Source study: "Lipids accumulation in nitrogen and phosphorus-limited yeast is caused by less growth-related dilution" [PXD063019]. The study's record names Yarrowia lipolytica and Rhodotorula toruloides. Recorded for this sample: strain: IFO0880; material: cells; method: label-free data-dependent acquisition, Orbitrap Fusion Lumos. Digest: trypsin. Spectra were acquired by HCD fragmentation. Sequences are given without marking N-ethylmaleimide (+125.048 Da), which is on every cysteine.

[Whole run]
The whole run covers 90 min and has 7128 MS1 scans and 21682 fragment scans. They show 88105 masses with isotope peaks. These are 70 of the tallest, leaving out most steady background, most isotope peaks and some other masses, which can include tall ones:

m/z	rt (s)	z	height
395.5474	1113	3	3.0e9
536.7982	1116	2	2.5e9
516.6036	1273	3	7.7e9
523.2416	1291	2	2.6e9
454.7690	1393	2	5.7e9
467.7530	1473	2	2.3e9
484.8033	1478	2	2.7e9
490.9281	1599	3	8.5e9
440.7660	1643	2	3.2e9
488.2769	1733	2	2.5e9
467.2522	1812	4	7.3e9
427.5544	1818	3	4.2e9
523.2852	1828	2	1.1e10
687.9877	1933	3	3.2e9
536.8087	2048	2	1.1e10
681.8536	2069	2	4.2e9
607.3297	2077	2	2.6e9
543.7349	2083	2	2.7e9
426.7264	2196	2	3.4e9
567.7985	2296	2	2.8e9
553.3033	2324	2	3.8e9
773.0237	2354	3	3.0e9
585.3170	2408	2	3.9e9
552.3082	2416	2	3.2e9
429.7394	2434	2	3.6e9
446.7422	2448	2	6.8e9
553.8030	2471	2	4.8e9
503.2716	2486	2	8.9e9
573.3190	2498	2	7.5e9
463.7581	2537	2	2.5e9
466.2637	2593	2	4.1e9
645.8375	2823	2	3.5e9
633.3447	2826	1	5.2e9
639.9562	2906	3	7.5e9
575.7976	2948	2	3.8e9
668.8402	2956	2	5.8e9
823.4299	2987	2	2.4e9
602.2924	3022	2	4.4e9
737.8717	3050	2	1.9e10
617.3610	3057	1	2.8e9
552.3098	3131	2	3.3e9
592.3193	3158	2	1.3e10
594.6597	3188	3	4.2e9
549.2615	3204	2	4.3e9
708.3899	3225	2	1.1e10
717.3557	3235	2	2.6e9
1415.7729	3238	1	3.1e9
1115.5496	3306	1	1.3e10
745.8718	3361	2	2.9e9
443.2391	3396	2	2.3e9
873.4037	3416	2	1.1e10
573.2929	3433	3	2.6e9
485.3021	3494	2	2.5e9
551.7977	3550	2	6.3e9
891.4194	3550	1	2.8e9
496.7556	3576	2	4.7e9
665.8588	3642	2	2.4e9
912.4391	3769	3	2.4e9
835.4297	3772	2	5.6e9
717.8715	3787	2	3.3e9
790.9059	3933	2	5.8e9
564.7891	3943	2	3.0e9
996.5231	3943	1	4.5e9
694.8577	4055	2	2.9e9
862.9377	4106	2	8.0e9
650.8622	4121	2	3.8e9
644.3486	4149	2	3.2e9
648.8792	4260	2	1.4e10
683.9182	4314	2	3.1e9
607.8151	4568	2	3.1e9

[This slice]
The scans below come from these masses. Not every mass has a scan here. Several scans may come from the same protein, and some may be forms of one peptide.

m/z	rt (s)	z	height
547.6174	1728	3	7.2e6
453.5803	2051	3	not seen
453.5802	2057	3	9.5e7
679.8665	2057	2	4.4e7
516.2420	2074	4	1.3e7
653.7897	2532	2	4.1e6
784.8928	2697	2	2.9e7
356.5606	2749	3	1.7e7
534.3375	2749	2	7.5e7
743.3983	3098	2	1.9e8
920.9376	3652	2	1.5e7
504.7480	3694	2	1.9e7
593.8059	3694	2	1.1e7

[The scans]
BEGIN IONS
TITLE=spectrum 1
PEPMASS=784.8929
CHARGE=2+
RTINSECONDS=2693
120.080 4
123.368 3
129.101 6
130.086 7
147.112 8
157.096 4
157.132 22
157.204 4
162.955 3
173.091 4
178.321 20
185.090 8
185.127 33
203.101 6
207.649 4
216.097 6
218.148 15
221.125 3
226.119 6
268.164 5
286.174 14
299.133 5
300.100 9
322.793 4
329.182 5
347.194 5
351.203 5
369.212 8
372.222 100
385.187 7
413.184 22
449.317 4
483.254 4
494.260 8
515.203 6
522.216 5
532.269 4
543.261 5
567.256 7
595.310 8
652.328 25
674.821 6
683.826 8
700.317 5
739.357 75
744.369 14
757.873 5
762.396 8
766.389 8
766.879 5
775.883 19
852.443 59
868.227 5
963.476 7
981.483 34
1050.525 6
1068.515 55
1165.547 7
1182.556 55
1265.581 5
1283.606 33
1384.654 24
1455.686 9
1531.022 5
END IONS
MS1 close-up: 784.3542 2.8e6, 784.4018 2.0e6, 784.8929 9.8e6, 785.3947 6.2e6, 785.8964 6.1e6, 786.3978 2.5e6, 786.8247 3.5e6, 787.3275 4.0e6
Annotated peaks:
m/z 120.080: imm(F)
m/z 129.101: y1-18
m/z 130.086: y1-17
m/z 147.112: y1
m/z 157.132: a2
m/z 173.091: AT internal
m/z 185.090: TT-18 internal
m/z 185.127: b2
m/z 203.101: TT internal
m/z 216.097: TN internal
m/z 218.148: y2
m/z 268.164: b3-18
m/z 286.174: b3
m/z 329.182: y3-18
m/z 347.194: y3
m/z 369.212: b4-18
m/z 483.254: b5-18
m/z 494.260: y4
m/z 595.310: y5
m/z 652.328: y6
m/z 683.826: y13-18^2+
m/z 700.317: b7-17
m/z 739.357: y7
m/z 775.883: precursor-18^2+
m/z 852.443: y8
m/z 963.476: y9-18
m/z 981.483: y9
m/z 1068.515: y10
m/z 1182.556: y11
m/z 1265.581: y12-18
m/z 1283.606: y12
m/z 1384.654: y13
m/z 1455.686: y14
Interpretation: IATTNSEISGTFEAK
Confidence: 99%

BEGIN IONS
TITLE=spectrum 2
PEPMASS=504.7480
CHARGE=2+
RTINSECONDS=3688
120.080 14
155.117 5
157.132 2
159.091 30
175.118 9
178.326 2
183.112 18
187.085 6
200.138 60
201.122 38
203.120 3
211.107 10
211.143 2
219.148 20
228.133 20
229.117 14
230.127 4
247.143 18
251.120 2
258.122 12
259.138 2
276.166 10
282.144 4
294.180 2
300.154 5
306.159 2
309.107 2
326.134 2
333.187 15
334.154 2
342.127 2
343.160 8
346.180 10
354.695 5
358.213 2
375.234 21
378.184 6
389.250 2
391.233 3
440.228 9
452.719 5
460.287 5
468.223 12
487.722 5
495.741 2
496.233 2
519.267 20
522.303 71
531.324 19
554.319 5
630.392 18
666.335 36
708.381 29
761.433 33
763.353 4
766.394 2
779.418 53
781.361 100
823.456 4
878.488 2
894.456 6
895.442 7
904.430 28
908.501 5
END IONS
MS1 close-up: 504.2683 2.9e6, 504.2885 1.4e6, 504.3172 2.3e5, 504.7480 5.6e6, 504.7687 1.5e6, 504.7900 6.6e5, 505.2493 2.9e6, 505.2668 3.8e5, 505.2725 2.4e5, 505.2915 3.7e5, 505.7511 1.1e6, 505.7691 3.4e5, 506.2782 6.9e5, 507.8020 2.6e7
Annotated peaks:
m/z 120.080: imm(F)
m/z 159.091: imm(W)
m/z 175.118: y1
m/z 200.138: a2
m/z 211.107: b2-17
m/z 228.133: b2
m/z 259.138: y2-17
m/z 276.166: y2
m/z 326.134: b3-17
m/z 333.187: y3
m/z 343.160: b3
m/z 495.741: precursor-18^2+
m/z 496.233: precursor-17^2+
m/z 519.267: y4
m/z 666.335: y5
m/z 763.353: y6-18
m/z 781.361: y6
Interpretation: NLDFWGTR
Confidence: 99%
Probable co-eluting peptide: VFMVAATLR, charge 2, m/z 504.29; its peaks: b2 247.143, b3 378.184, y3 389.250, y4 460.287, y5 531.324, y6 630.392, y7 761.433, y8 908.501

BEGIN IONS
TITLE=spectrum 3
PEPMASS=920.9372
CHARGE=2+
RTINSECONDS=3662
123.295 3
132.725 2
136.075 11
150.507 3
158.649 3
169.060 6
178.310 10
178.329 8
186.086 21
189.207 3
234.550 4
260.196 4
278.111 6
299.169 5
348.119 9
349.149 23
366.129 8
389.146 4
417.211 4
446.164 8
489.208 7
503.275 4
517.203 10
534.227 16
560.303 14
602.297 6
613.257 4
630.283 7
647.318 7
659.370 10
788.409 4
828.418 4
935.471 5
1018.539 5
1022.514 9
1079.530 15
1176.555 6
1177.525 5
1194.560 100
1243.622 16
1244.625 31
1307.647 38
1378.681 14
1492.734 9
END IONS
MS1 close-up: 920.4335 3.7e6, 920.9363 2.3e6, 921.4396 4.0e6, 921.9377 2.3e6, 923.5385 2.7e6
Annotated peaks:
m/z 136.075: imm(Y)
m/z 169.060: b2-17
m/z 186.086: b2
m/z 260.196: y2
m/z 278.111: YN internal
m/z 299.169: NAI internal
m/z 349.149: b3
m/z 446.164: b4-17
m/z 503.275: y4
m/z 517.203: b5-17
m/z 534.227: b5
m/z 560.303: y5
m/z 630.283: b6-17
m/z 647.318: b6
m/z 659.370: y6
m/z 788.409: y7
m/z 935.471: y8
m/z 1022.514: y9
m/z 1079.530: y10
m/z 1176.555: y11-18
m/z 1177.525: y11-17
m/z 1194.560: y11
m/z 1307.647: y12
m/z 1378.681: y13
m/z 1492.734: y14
Interpretation: GQYNAIN(deam)GSFEVGNELK
Confidence: 99%

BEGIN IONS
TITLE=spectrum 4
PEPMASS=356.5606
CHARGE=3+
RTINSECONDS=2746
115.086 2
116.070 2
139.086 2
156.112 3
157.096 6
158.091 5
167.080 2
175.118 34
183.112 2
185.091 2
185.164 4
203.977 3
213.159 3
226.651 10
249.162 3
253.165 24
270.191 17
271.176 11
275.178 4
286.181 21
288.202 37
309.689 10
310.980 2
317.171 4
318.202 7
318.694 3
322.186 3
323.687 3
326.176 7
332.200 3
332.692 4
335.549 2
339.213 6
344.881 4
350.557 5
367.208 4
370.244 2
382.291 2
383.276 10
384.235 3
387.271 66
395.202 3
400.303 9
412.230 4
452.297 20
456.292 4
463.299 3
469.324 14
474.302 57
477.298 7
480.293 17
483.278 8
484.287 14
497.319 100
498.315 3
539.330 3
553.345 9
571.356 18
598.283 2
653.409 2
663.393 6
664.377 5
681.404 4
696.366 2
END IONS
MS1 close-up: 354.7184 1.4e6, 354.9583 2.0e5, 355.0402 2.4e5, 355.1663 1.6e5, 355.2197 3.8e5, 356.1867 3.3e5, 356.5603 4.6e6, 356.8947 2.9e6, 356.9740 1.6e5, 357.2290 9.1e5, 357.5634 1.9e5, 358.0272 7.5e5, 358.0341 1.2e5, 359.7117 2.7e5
Annotated peaks:
m/z 157.096: PS-28 internal
m/z 158.091: y1-17
m/z 167.080: PS-18 internal
m/z 175.118: y1
m/z 185.091: PS internal
m/z 185.164: VL-28 internal
m/z 213.159: VL internal
m/z 249.162: b4^2+
m/z 253.165: b2-17
m/z 270.191: b2
m/z 271.176: y2-17
m/z 286.181: y5^2+
m/z 288.202: y2
m/z 332.200: b6-18^2+
m/z 332.692: b6-17^2+
m/z 350.557: precursor-18^3+
m/z 370.244: y3-17
m/z 383.276: b3
m/z 384.235: RLN internal
m/z 387.271: y3
m/z 456.292: y4-18
m/z 469.324: a4
m/z 474.302: y4
m/z 480.293: b4-17
m/z 497.319: b4
m/z 553.345: y5-18
m/z 571.356: y5
m/z 653.409: a6
m/z 663.393: b6-18
m/z 664.377: b6-17
m/z 681.404: b6
Interpretation: LRLNPSVLR
Confidence: 99%

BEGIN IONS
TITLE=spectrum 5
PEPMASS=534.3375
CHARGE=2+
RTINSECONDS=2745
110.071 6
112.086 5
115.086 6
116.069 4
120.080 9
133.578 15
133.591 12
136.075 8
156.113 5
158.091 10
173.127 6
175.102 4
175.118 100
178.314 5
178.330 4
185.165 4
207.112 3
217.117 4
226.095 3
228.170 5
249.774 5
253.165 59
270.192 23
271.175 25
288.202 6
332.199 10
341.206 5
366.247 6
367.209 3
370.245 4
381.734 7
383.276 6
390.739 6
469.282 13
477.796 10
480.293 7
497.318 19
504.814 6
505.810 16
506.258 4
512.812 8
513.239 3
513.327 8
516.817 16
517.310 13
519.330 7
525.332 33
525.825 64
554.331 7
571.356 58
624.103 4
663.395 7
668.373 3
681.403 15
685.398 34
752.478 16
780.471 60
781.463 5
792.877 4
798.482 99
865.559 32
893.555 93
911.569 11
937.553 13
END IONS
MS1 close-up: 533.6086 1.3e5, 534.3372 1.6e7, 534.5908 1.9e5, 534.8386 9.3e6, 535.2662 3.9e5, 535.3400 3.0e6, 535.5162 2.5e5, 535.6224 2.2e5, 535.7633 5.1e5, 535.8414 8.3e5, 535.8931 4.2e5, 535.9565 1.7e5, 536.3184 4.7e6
Same neutral mass as scan 4, in a different charge state and at about the same time. Recurring here: that scan's b2, b3, b4, b6, y1, y2 and y5.
Annotated peaks:
m/z 112.086: imm(R-17)
m/z 158.091: y1-17
m/z 175.118: y1
m/z 253.165: b2-17
m/z 270.192: b2
m/z 271.175: y2-17
m/z 288.202: y2
m/z 332.199: b6-18^2+
m/z 341.206: b6^2+
m/z 366.247: b3-17
m/z 370.245: y3-17
m/z 381.734: b7-18^2+
m/z 383.276: b3
m/z 390.739: b7^2+
m/z 469.282: y8-17^2+
m/z 477.796: y8^2+
m/z 480.293: b4-17
m/z 497.318: b4
m/z 525.332: precursor-18^2+
m/z 525.825: precursor-17^2+
m/z 554.331: y5-17
m/z 571.356: y5
m/z 663.395: b6-18
m/z 668.373: y6-17
m/z 681.403: b6
m/z 685.398: y6
m/z 752.478: a7
m/z 780.471: b7
m/z 798.482: y7
m/z 865.559: a8
m/z 893.555: b8
m/z 937.553: y8-17
Interpretation: LRLNPSVLR
Confidence: 99%

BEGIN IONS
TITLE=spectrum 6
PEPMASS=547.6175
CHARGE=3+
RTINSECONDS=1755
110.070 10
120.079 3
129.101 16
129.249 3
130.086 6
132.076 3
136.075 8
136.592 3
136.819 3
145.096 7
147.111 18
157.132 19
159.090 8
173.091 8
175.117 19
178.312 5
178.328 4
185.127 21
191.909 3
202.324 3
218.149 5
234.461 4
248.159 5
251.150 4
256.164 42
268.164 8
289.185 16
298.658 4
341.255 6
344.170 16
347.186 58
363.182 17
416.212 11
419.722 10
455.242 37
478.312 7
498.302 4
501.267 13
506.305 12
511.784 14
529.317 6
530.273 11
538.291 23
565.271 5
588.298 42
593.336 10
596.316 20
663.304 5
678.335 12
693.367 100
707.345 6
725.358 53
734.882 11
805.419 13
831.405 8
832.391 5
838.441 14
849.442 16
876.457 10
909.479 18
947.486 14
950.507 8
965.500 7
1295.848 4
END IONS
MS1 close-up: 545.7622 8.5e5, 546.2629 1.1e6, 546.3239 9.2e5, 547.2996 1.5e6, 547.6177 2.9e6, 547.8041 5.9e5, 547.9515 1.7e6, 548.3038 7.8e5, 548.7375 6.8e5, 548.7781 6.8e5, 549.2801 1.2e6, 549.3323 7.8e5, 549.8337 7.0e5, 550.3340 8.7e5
Annotated peaks:
m/z 110.070: imm(H)
m/z 129.101: y1-18
m/z 130.086: y1-17
m/z 136.075: imm(Y)
m/z 145.096: a2
m/z 147.111: y1
m/z 173.091: b2
m/z 268.164: b3-18
m/z 298.658: y5^2+
m/z 347.186: y6^2+
m/z 588.298: y11-17^2+
m/z 596.316: y5
m/z 678.335: y12^2+
m/z 693.367: y6
m/z 734.882: y13^2+
m/z 831.405: b8-18
m/z 832.391: b8-17
m/z 849.442: y8
m/z 950.507: y9
Interpretation: ATLYNQTGVPPSHQK
Confidence: 99%

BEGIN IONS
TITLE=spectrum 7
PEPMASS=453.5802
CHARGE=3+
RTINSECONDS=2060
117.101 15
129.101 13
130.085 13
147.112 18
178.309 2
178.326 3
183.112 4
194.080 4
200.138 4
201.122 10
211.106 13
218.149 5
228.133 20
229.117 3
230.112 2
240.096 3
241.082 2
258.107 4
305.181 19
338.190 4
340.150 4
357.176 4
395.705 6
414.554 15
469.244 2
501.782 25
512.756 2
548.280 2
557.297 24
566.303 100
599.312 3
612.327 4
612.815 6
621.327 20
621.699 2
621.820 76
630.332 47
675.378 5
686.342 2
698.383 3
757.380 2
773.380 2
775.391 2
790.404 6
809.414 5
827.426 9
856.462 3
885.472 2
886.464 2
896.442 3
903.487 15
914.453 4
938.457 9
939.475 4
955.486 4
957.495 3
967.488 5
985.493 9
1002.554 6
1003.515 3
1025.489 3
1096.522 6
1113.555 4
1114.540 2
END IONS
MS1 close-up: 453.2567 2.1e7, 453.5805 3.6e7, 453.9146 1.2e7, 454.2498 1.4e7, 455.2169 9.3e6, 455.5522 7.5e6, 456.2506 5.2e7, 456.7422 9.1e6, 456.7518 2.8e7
Annotated peaks:
m/z 129.101: y1-18
m/z 130.085: y1-17
m/z 147.112: y1
m/z 200.138: a2
m/z 201.122: y2-17
m/z 211.106: b2-17
m/z 218.149: y2
m/z 228.133: b2
m/z 229.117: EV internal
m/z 230.112: QE-28 internal
m/z 240.096: QE-18 internal
m/z 258.107: QE internal
m/z 305.181: y3
m/z 338.190: y6^2+
m/z 340.150: b3-17
m/z 357.176: b3
m/z 395.705: y7^2+
m/z 501.782: y9^2+
m/z 557.297: y10-18^2+
m/z 566.303: y10^2+
m/z 621.327: y11-18^2+
m/z 621.820: y11-17^2+
m/z 630.332: y11^2+
m/z 675.378: y6
m/z 773.380: y7-17
m/z 790.404: y7
m/z 885.472: y8-18
m/z 886.464: y8-17
m/z 903.487: y8
m/z 1002.554: y9
Interpretation: VQEVLDRVDSAK
Confidence: 99%

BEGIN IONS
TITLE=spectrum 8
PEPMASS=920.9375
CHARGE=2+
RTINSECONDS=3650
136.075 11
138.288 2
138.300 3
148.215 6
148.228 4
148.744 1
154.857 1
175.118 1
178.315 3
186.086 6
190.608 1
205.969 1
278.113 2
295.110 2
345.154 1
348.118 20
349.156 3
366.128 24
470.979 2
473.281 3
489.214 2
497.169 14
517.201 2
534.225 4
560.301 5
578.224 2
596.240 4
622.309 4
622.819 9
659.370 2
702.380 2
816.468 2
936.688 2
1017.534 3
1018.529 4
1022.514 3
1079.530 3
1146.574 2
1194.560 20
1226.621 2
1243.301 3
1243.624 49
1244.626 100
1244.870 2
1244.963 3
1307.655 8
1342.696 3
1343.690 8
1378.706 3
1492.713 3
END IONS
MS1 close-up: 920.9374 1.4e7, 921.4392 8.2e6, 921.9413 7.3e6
The same precursor as scan 3 and at about the same time. Shared peaks include scan 3's y5, y6, y9, y10, y11, y12, y13 and y14.
Annotated peaks:
m/z 136.075: imm(Y)
m/z 186.086: b2
m/z 349.156: b3
m/z 517.201: b5-17
m/z 534.225: b5
m/z 560.301: y5
m/z 659.370: y6
m/z 1022.514: y9
m/z 1079.530: y10
m/z 1194.560: y11
m/z 1307.655: y12
m/z 1378.706: y13
m/z 1492.713: y14
Interpretation: GQYNAIN(deam)GSFEVGNELK
Confidence: 99%

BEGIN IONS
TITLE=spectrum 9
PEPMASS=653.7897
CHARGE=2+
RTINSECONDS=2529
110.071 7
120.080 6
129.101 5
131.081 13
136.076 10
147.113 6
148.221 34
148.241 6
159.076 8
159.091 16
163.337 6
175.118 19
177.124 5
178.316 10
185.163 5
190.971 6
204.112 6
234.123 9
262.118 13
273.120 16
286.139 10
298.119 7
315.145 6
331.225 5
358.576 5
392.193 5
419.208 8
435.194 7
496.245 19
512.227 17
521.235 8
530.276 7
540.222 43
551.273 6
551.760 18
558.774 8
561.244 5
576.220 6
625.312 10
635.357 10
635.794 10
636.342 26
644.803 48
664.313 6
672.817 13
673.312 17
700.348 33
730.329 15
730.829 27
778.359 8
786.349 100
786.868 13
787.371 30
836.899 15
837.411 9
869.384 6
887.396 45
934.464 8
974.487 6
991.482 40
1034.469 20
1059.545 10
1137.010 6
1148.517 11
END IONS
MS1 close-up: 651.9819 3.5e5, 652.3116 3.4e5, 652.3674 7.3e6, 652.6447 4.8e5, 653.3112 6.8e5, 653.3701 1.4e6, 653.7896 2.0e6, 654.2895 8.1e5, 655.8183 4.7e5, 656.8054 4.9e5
Annotated peaks:
m/z 120.080: imm(F)
m/z 129.101: y1-18
m/z 131.081: a2
m/z 147.113: y1
m/z 159.076: b2
m/z 273.120: b3
m/z 435.194: y7-18^2+
m/z 521.235: b5
m/z 561.244: y4
m/z 786.349: y6
m/z 869.384: y7-18
m/z 887.396: y7
m/z 1034.469: y8
m/z 1148.517: y9
Interpretation: SANFTPQDACK
Confidence: 95%

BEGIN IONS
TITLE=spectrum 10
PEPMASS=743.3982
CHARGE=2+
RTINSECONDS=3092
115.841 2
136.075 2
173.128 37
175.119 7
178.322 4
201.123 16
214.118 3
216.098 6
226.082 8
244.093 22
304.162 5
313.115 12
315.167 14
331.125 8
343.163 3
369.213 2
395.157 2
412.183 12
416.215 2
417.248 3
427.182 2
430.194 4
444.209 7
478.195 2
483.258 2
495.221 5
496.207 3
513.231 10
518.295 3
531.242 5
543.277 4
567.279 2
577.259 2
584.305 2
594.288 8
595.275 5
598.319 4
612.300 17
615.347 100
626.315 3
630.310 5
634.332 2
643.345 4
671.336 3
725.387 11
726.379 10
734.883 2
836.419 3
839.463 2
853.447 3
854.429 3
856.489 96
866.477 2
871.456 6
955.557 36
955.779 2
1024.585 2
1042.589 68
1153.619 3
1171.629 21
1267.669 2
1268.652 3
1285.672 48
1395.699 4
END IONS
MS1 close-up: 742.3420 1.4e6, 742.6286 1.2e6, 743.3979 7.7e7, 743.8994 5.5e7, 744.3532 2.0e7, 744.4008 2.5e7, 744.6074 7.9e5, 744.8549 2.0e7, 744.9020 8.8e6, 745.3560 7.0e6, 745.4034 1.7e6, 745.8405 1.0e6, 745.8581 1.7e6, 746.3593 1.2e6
Annotated peaks:
m/z 173.128: a2
m/z 175.119: y1
m/z 201.123: b2
m/z 214.118: VN internal
m/z 216.098: NE-28 internal
m/z 226.082: NE-18 internal
m/z 244.093: NE internal
m/z 304.162: y2
m/z 313.115: NES-18 internal
m/z 315.167: b3
m/z 331.125: NES internal
m/z 343.163: VNE internal
m/z 416.215: a4
m/z 417.248: y3
m/z 427.182: b4-17
m/z 430.194: VNES internal
m/z 444.209: b4
m/z 513.231: b5-18
m/z 518.295: y4
m/z 531.242: b5
m/z 598.319: y5-17
m/z 612.300: b6-18
m/z 615.347: y5
m/z 630.310: b6
m/z 634.332: y11-18^2+
m/z 643.345: y11^2+
m/z 725.387: b7-18
m/z 734.883: precursor-17^2+
m/z 839.463: y7-17
m/z 853.447: b8-18
m/z 854.429: b8-17
m/z 856.489: y7
m/z 871.456: b8
m/z 955.557: y8
m/z 1024.585: y9-18
m/z 1042.589: y9
m/z 1153.619: y10-18
m/z 1171.629: y10
m/z 1267.669: y11-18
m/z 1268.652: y11-17
m/z 1285.672: y11
Interpretation: TVNESVLQPTLER
Confidence: 99%

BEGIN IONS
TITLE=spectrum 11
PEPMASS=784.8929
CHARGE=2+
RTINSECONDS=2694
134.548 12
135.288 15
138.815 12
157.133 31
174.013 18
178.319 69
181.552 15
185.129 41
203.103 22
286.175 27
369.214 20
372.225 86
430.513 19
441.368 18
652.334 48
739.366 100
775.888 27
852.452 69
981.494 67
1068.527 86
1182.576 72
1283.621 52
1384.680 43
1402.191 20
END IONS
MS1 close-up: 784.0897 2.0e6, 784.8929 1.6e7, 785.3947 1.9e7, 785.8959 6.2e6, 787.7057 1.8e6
The same precursor as scan 1 and at about the same time. Recurring here: scan 1's y6, y7, y8, y9, y10, y11, y12 and y13.
Annotated peaks:
m/z 157.133: a2
m/z 185.129: b2
m/z 203.103: TT internal
m/z 286.175: b3
m/z 369.214: b4-18
m/z 652.334: y6
m/z 739.366: y7
m/z 775.888: precursor-18^2+
m/z 852.452: y8
m/z 981.494: y9
m/z 1068.527: y10
m/z 1182.576: y11
m/z 1283.621: y12
m/z 1384.680: y13
Interpretation: IATTNSEISGTFEAK
Confidence: 99%

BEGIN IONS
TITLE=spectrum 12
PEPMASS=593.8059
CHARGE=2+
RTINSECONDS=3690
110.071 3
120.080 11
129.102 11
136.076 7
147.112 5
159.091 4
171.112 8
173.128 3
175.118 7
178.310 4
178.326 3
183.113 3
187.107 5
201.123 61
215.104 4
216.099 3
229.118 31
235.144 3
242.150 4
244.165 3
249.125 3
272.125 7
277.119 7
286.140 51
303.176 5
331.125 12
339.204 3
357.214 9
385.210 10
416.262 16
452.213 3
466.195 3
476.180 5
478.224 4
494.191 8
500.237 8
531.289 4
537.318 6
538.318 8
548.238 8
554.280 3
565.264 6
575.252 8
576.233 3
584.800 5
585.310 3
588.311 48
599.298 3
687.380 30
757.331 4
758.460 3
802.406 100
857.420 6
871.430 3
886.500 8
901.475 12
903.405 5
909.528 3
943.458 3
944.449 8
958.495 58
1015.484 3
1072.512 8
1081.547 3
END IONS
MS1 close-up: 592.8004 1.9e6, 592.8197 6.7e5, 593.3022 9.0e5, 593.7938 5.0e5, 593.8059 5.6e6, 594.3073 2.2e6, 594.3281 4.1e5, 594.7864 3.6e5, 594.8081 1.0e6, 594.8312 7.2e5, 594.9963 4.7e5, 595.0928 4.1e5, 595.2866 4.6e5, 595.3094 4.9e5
Annotated peaks:
m/z 171.112: LG internal
m/z 175.118: y1
m/z 187.107: VD-28 internal
m/z 201.123: a2
m/z 215.104: VD internal
m/z 229.118: b2
m/z 242.150: LGA internal
m/z 272.125: GVD internal
m/z 286.140: b3
m/z 303.176: y3
m/z 357.214: a4
m/z 385.210: b4
m/z 416.262: y4
m/z 500.237: b5
m/z 531.289: y5
m/z 584.800: precursor-18^2+
m/z 588.311: y6
m/z 599.298: b6
m/z 687.380: y7
m/z 802.406: y8
m/z 901.475: y9
m/z 958.495: y10
Interpretation: DLGVDVGDLGAR
Confidence: 99%

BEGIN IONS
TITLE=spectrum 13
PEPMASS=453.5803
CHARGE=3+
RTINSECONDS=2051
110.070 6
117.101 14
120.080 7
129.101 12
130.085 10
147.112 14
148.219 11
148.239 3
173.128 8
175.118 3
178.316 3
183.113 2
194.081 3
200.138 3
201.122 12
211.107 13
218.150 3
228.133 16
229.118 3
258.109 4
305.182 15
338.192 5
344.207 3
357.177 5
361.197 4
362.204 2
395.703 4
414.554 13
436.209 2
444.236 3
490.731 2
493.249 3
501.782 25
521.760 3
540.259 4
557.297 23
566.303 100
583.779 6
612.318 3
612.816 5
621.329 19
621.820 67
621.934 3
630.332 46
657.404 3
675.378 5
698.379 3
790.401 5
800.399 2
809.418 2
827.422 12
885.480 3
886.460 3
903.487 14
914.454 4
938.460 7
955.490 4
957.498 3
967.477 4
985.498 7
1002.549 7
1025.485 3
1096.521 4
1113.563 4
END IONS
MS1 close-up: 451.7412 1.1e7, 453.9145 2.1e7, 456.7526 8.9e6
The same precursor as scan 7 and at about the same time. Recurring here: that scan's y6^2+, y7, y7^2+, y8, y9, y9^2+, y10^2+ and y11^2+.
Annotated peaks:
m/z 129.101: y1-18
m/z 130.085: y1-17
m/z 147.112: y1
m/z 200.138: a2
m/z 201.122: y2-17
m/z 211.107: b2-17
m/z 218.150: y2
m/z 228.133: b2
m/z 229.118: EV internal
m/z 258.109: QE internal
m/z 305.182: y3
m/z 338.192: y6^2+
m/z 357.177: b3
m/z 395.703: y7^2+
m/z 501.782: y9^2+
m/z 557.297: y10-18^2+
m/z 566.303: y10^2+
m/z 621.329: y11-18^2+
m/z 621.820: y11-17^2+
m/z 630.332: y11^2+
m/z 675.378: y6
m/z 790.401: y7
m/z 885.480: y8-18
m/z 886.460: y8-17
m/z 903.487: y8
m/z 1002.549: y9
Interpretation: VQEVLDRVDSAK
Confidence: 99%

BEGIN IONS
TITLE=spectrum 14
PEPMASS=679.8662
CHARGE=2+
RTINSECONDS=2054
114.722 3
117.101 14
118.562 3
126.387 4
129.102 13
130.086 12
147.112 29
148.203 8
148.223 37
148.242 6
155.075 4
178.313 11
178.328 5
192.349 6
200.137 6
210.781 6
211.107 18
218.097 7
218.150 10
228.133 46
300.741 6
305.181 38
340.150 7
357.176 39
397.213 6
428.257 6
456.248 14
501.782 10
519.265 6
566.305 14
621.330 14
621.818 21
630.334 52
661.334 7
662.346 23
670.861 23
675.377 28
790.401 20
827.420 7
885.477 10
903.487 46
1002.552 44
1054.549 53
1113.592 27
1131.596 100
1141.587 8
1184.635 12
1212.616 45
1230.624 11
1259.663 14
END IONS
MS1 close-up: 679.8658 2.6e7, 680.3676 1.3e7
Same neutral mass as scan 7, in a different charge state and at about the same time. The peaks in common include that scan's y3, y6, y7, y8, y9, y9^2+, y10^2+ and y11^2+.
Annotated peaks:
m/z 129.102: y1-18
m/z 130.086: y1-17
m/z 147.112: y1
m/z 200.137: a2
m/z 211.107: b2-17
m/z 218.150: y2
m/z 228.133: b2
m/z 305.181: y3
m/z 340.150: b3-17
m/z 357.176: b3
m/z 456.248: b4
m/z 501.782: y9^2+
m/z 519.265: b9-17^2+
m/z 566.305: y10^2+
m/z 621.330: y11-18^2+
m/z 621.818: y11-17^2+
m/z 630.334: y11^2+
m/z 670.861: precursor-18^2+
m/z 675.377: y6
m/z 790.401: y7
m/z 885.477: y8-18
m/z 903.487: y8
m/z 1002.552: y9
m/z 1054.549: b9
m/z 1113.592: y10-18
m/z 1131.596: y10
m/z 1141.587: b10
m/z 1212.616: b11
m/z 1259.663: y11
Interpretation: VQEVLDRVDSAK
Confidence: 99%

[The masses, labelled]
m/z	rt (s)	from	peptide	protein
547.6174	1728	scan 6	ATLYNQTGVPPSHQK	BAG domain-containing protein (A0A2T0AE40)
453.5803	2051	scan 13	VQEVLDRVDSAK	BAG domain-containing protein (A0A2T0AE40)
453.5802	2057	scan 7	VQEVLDRVDSAK	BAG domain-containing protein (A0A2T0AE40)
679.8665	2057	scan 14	VQEVLDRVDSAK	BAG domain-containing protein (A0A2T0AE40)
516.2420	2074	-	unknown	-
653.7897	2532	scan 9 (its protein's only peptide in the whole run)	SANFTPQDACK	Zn(2)-C6 fungal-type domain-containing protein (A0A2T0A504) (rests on one peptide)
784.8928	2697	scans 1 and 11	IATTNSEISGTFEAK	Proteophosphoglycan ppg4 (A0A0K3CGU3)
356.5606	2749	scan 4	LRLNPSVLR	BY PROTMAP: gi|472587467|gb|EMS24963.1| 37S ribosomal protein mrp17 [Rhodosporidium toruloides NP11] gi|647398516|emb|CDR42532.1| RHTO0S07e00584g1_1 [Rhodosporidium toruloides] (A0A0K3CS46)
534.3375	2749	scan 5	LRLNPSVLR	BY PROTMAP: gi|472587467|gb|EMS24963.1| 37S ribosomal protein mrp17 [Rhodosporidium toruloides NP11] gi|647398516|emb|CDR42532.1| RHTO0S07e00584g1_1 [Rhodosporidium toruloides] (A0A0K3CS46)
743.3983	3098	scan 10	TVNESVLQPTLER	Arf-GAP domain-containing protein (A0A2T0AGI7)
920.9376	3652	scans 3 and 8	GQYNAIN(deam)GSFEVGNELK	Proteophosphoglycan ppg4 (A0A0K3CGU3)
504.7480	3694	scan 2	NLDFWGTR	BY PROTMAP: gi|472587467|gb|EMS24963.1| 37S ribosomal protein mrp17 [Rhodosporidium toruloides NP11] gi|647398516|emb|CDR42532.1| RHTO0S07e00584g1_1 [Rhodosporidium toruloides] (A0A0K3CS46)
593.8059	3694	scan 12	DLGVDVGDLGAR	Arf-GAP domain-containing protein (A0A2T0AGI7)

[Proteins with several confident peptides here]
- Scans 1, 3, 8 and 11: 2 peptides of Proteophosphoglycan ppg4 (FGENESH: predicted gene_4.28, A0A0K3CGU3). These scans cover residues 272-286 and 312-328 of its 506 residues.
- Scans 2, 4 and 5: 2 peptides of BY PROTMAP: gi|472587467|gb|EMS24963.1| 37S ribosomal protein mrp17 [Rhodosporidium toruloides NP11] gi|647398516|emb|CDR42532.1| RHTO0S07e00584g1_1 [Rhodosporidium toruloides] (FGENESH: predicted gene_12.22, A0A0K3CS46). These scans cover residues 39-46 and 91-99 of its 150 residues.
- Scans 6, 7, 13 and 14: 2 peptides of BAG domain-containing protein (AAT19DRAFT_13298, A0A2T0AE40). These scans cover residues 130-144 and 346-357 of its 368 residues.
- Scans 10 and 12: 2 peptides of Arf-GAP domain-containing protein (AAT19DRAFT_12523, A0A2T0AGI7). These scans cover residues 260-272 and 318-329 of its 457 residues.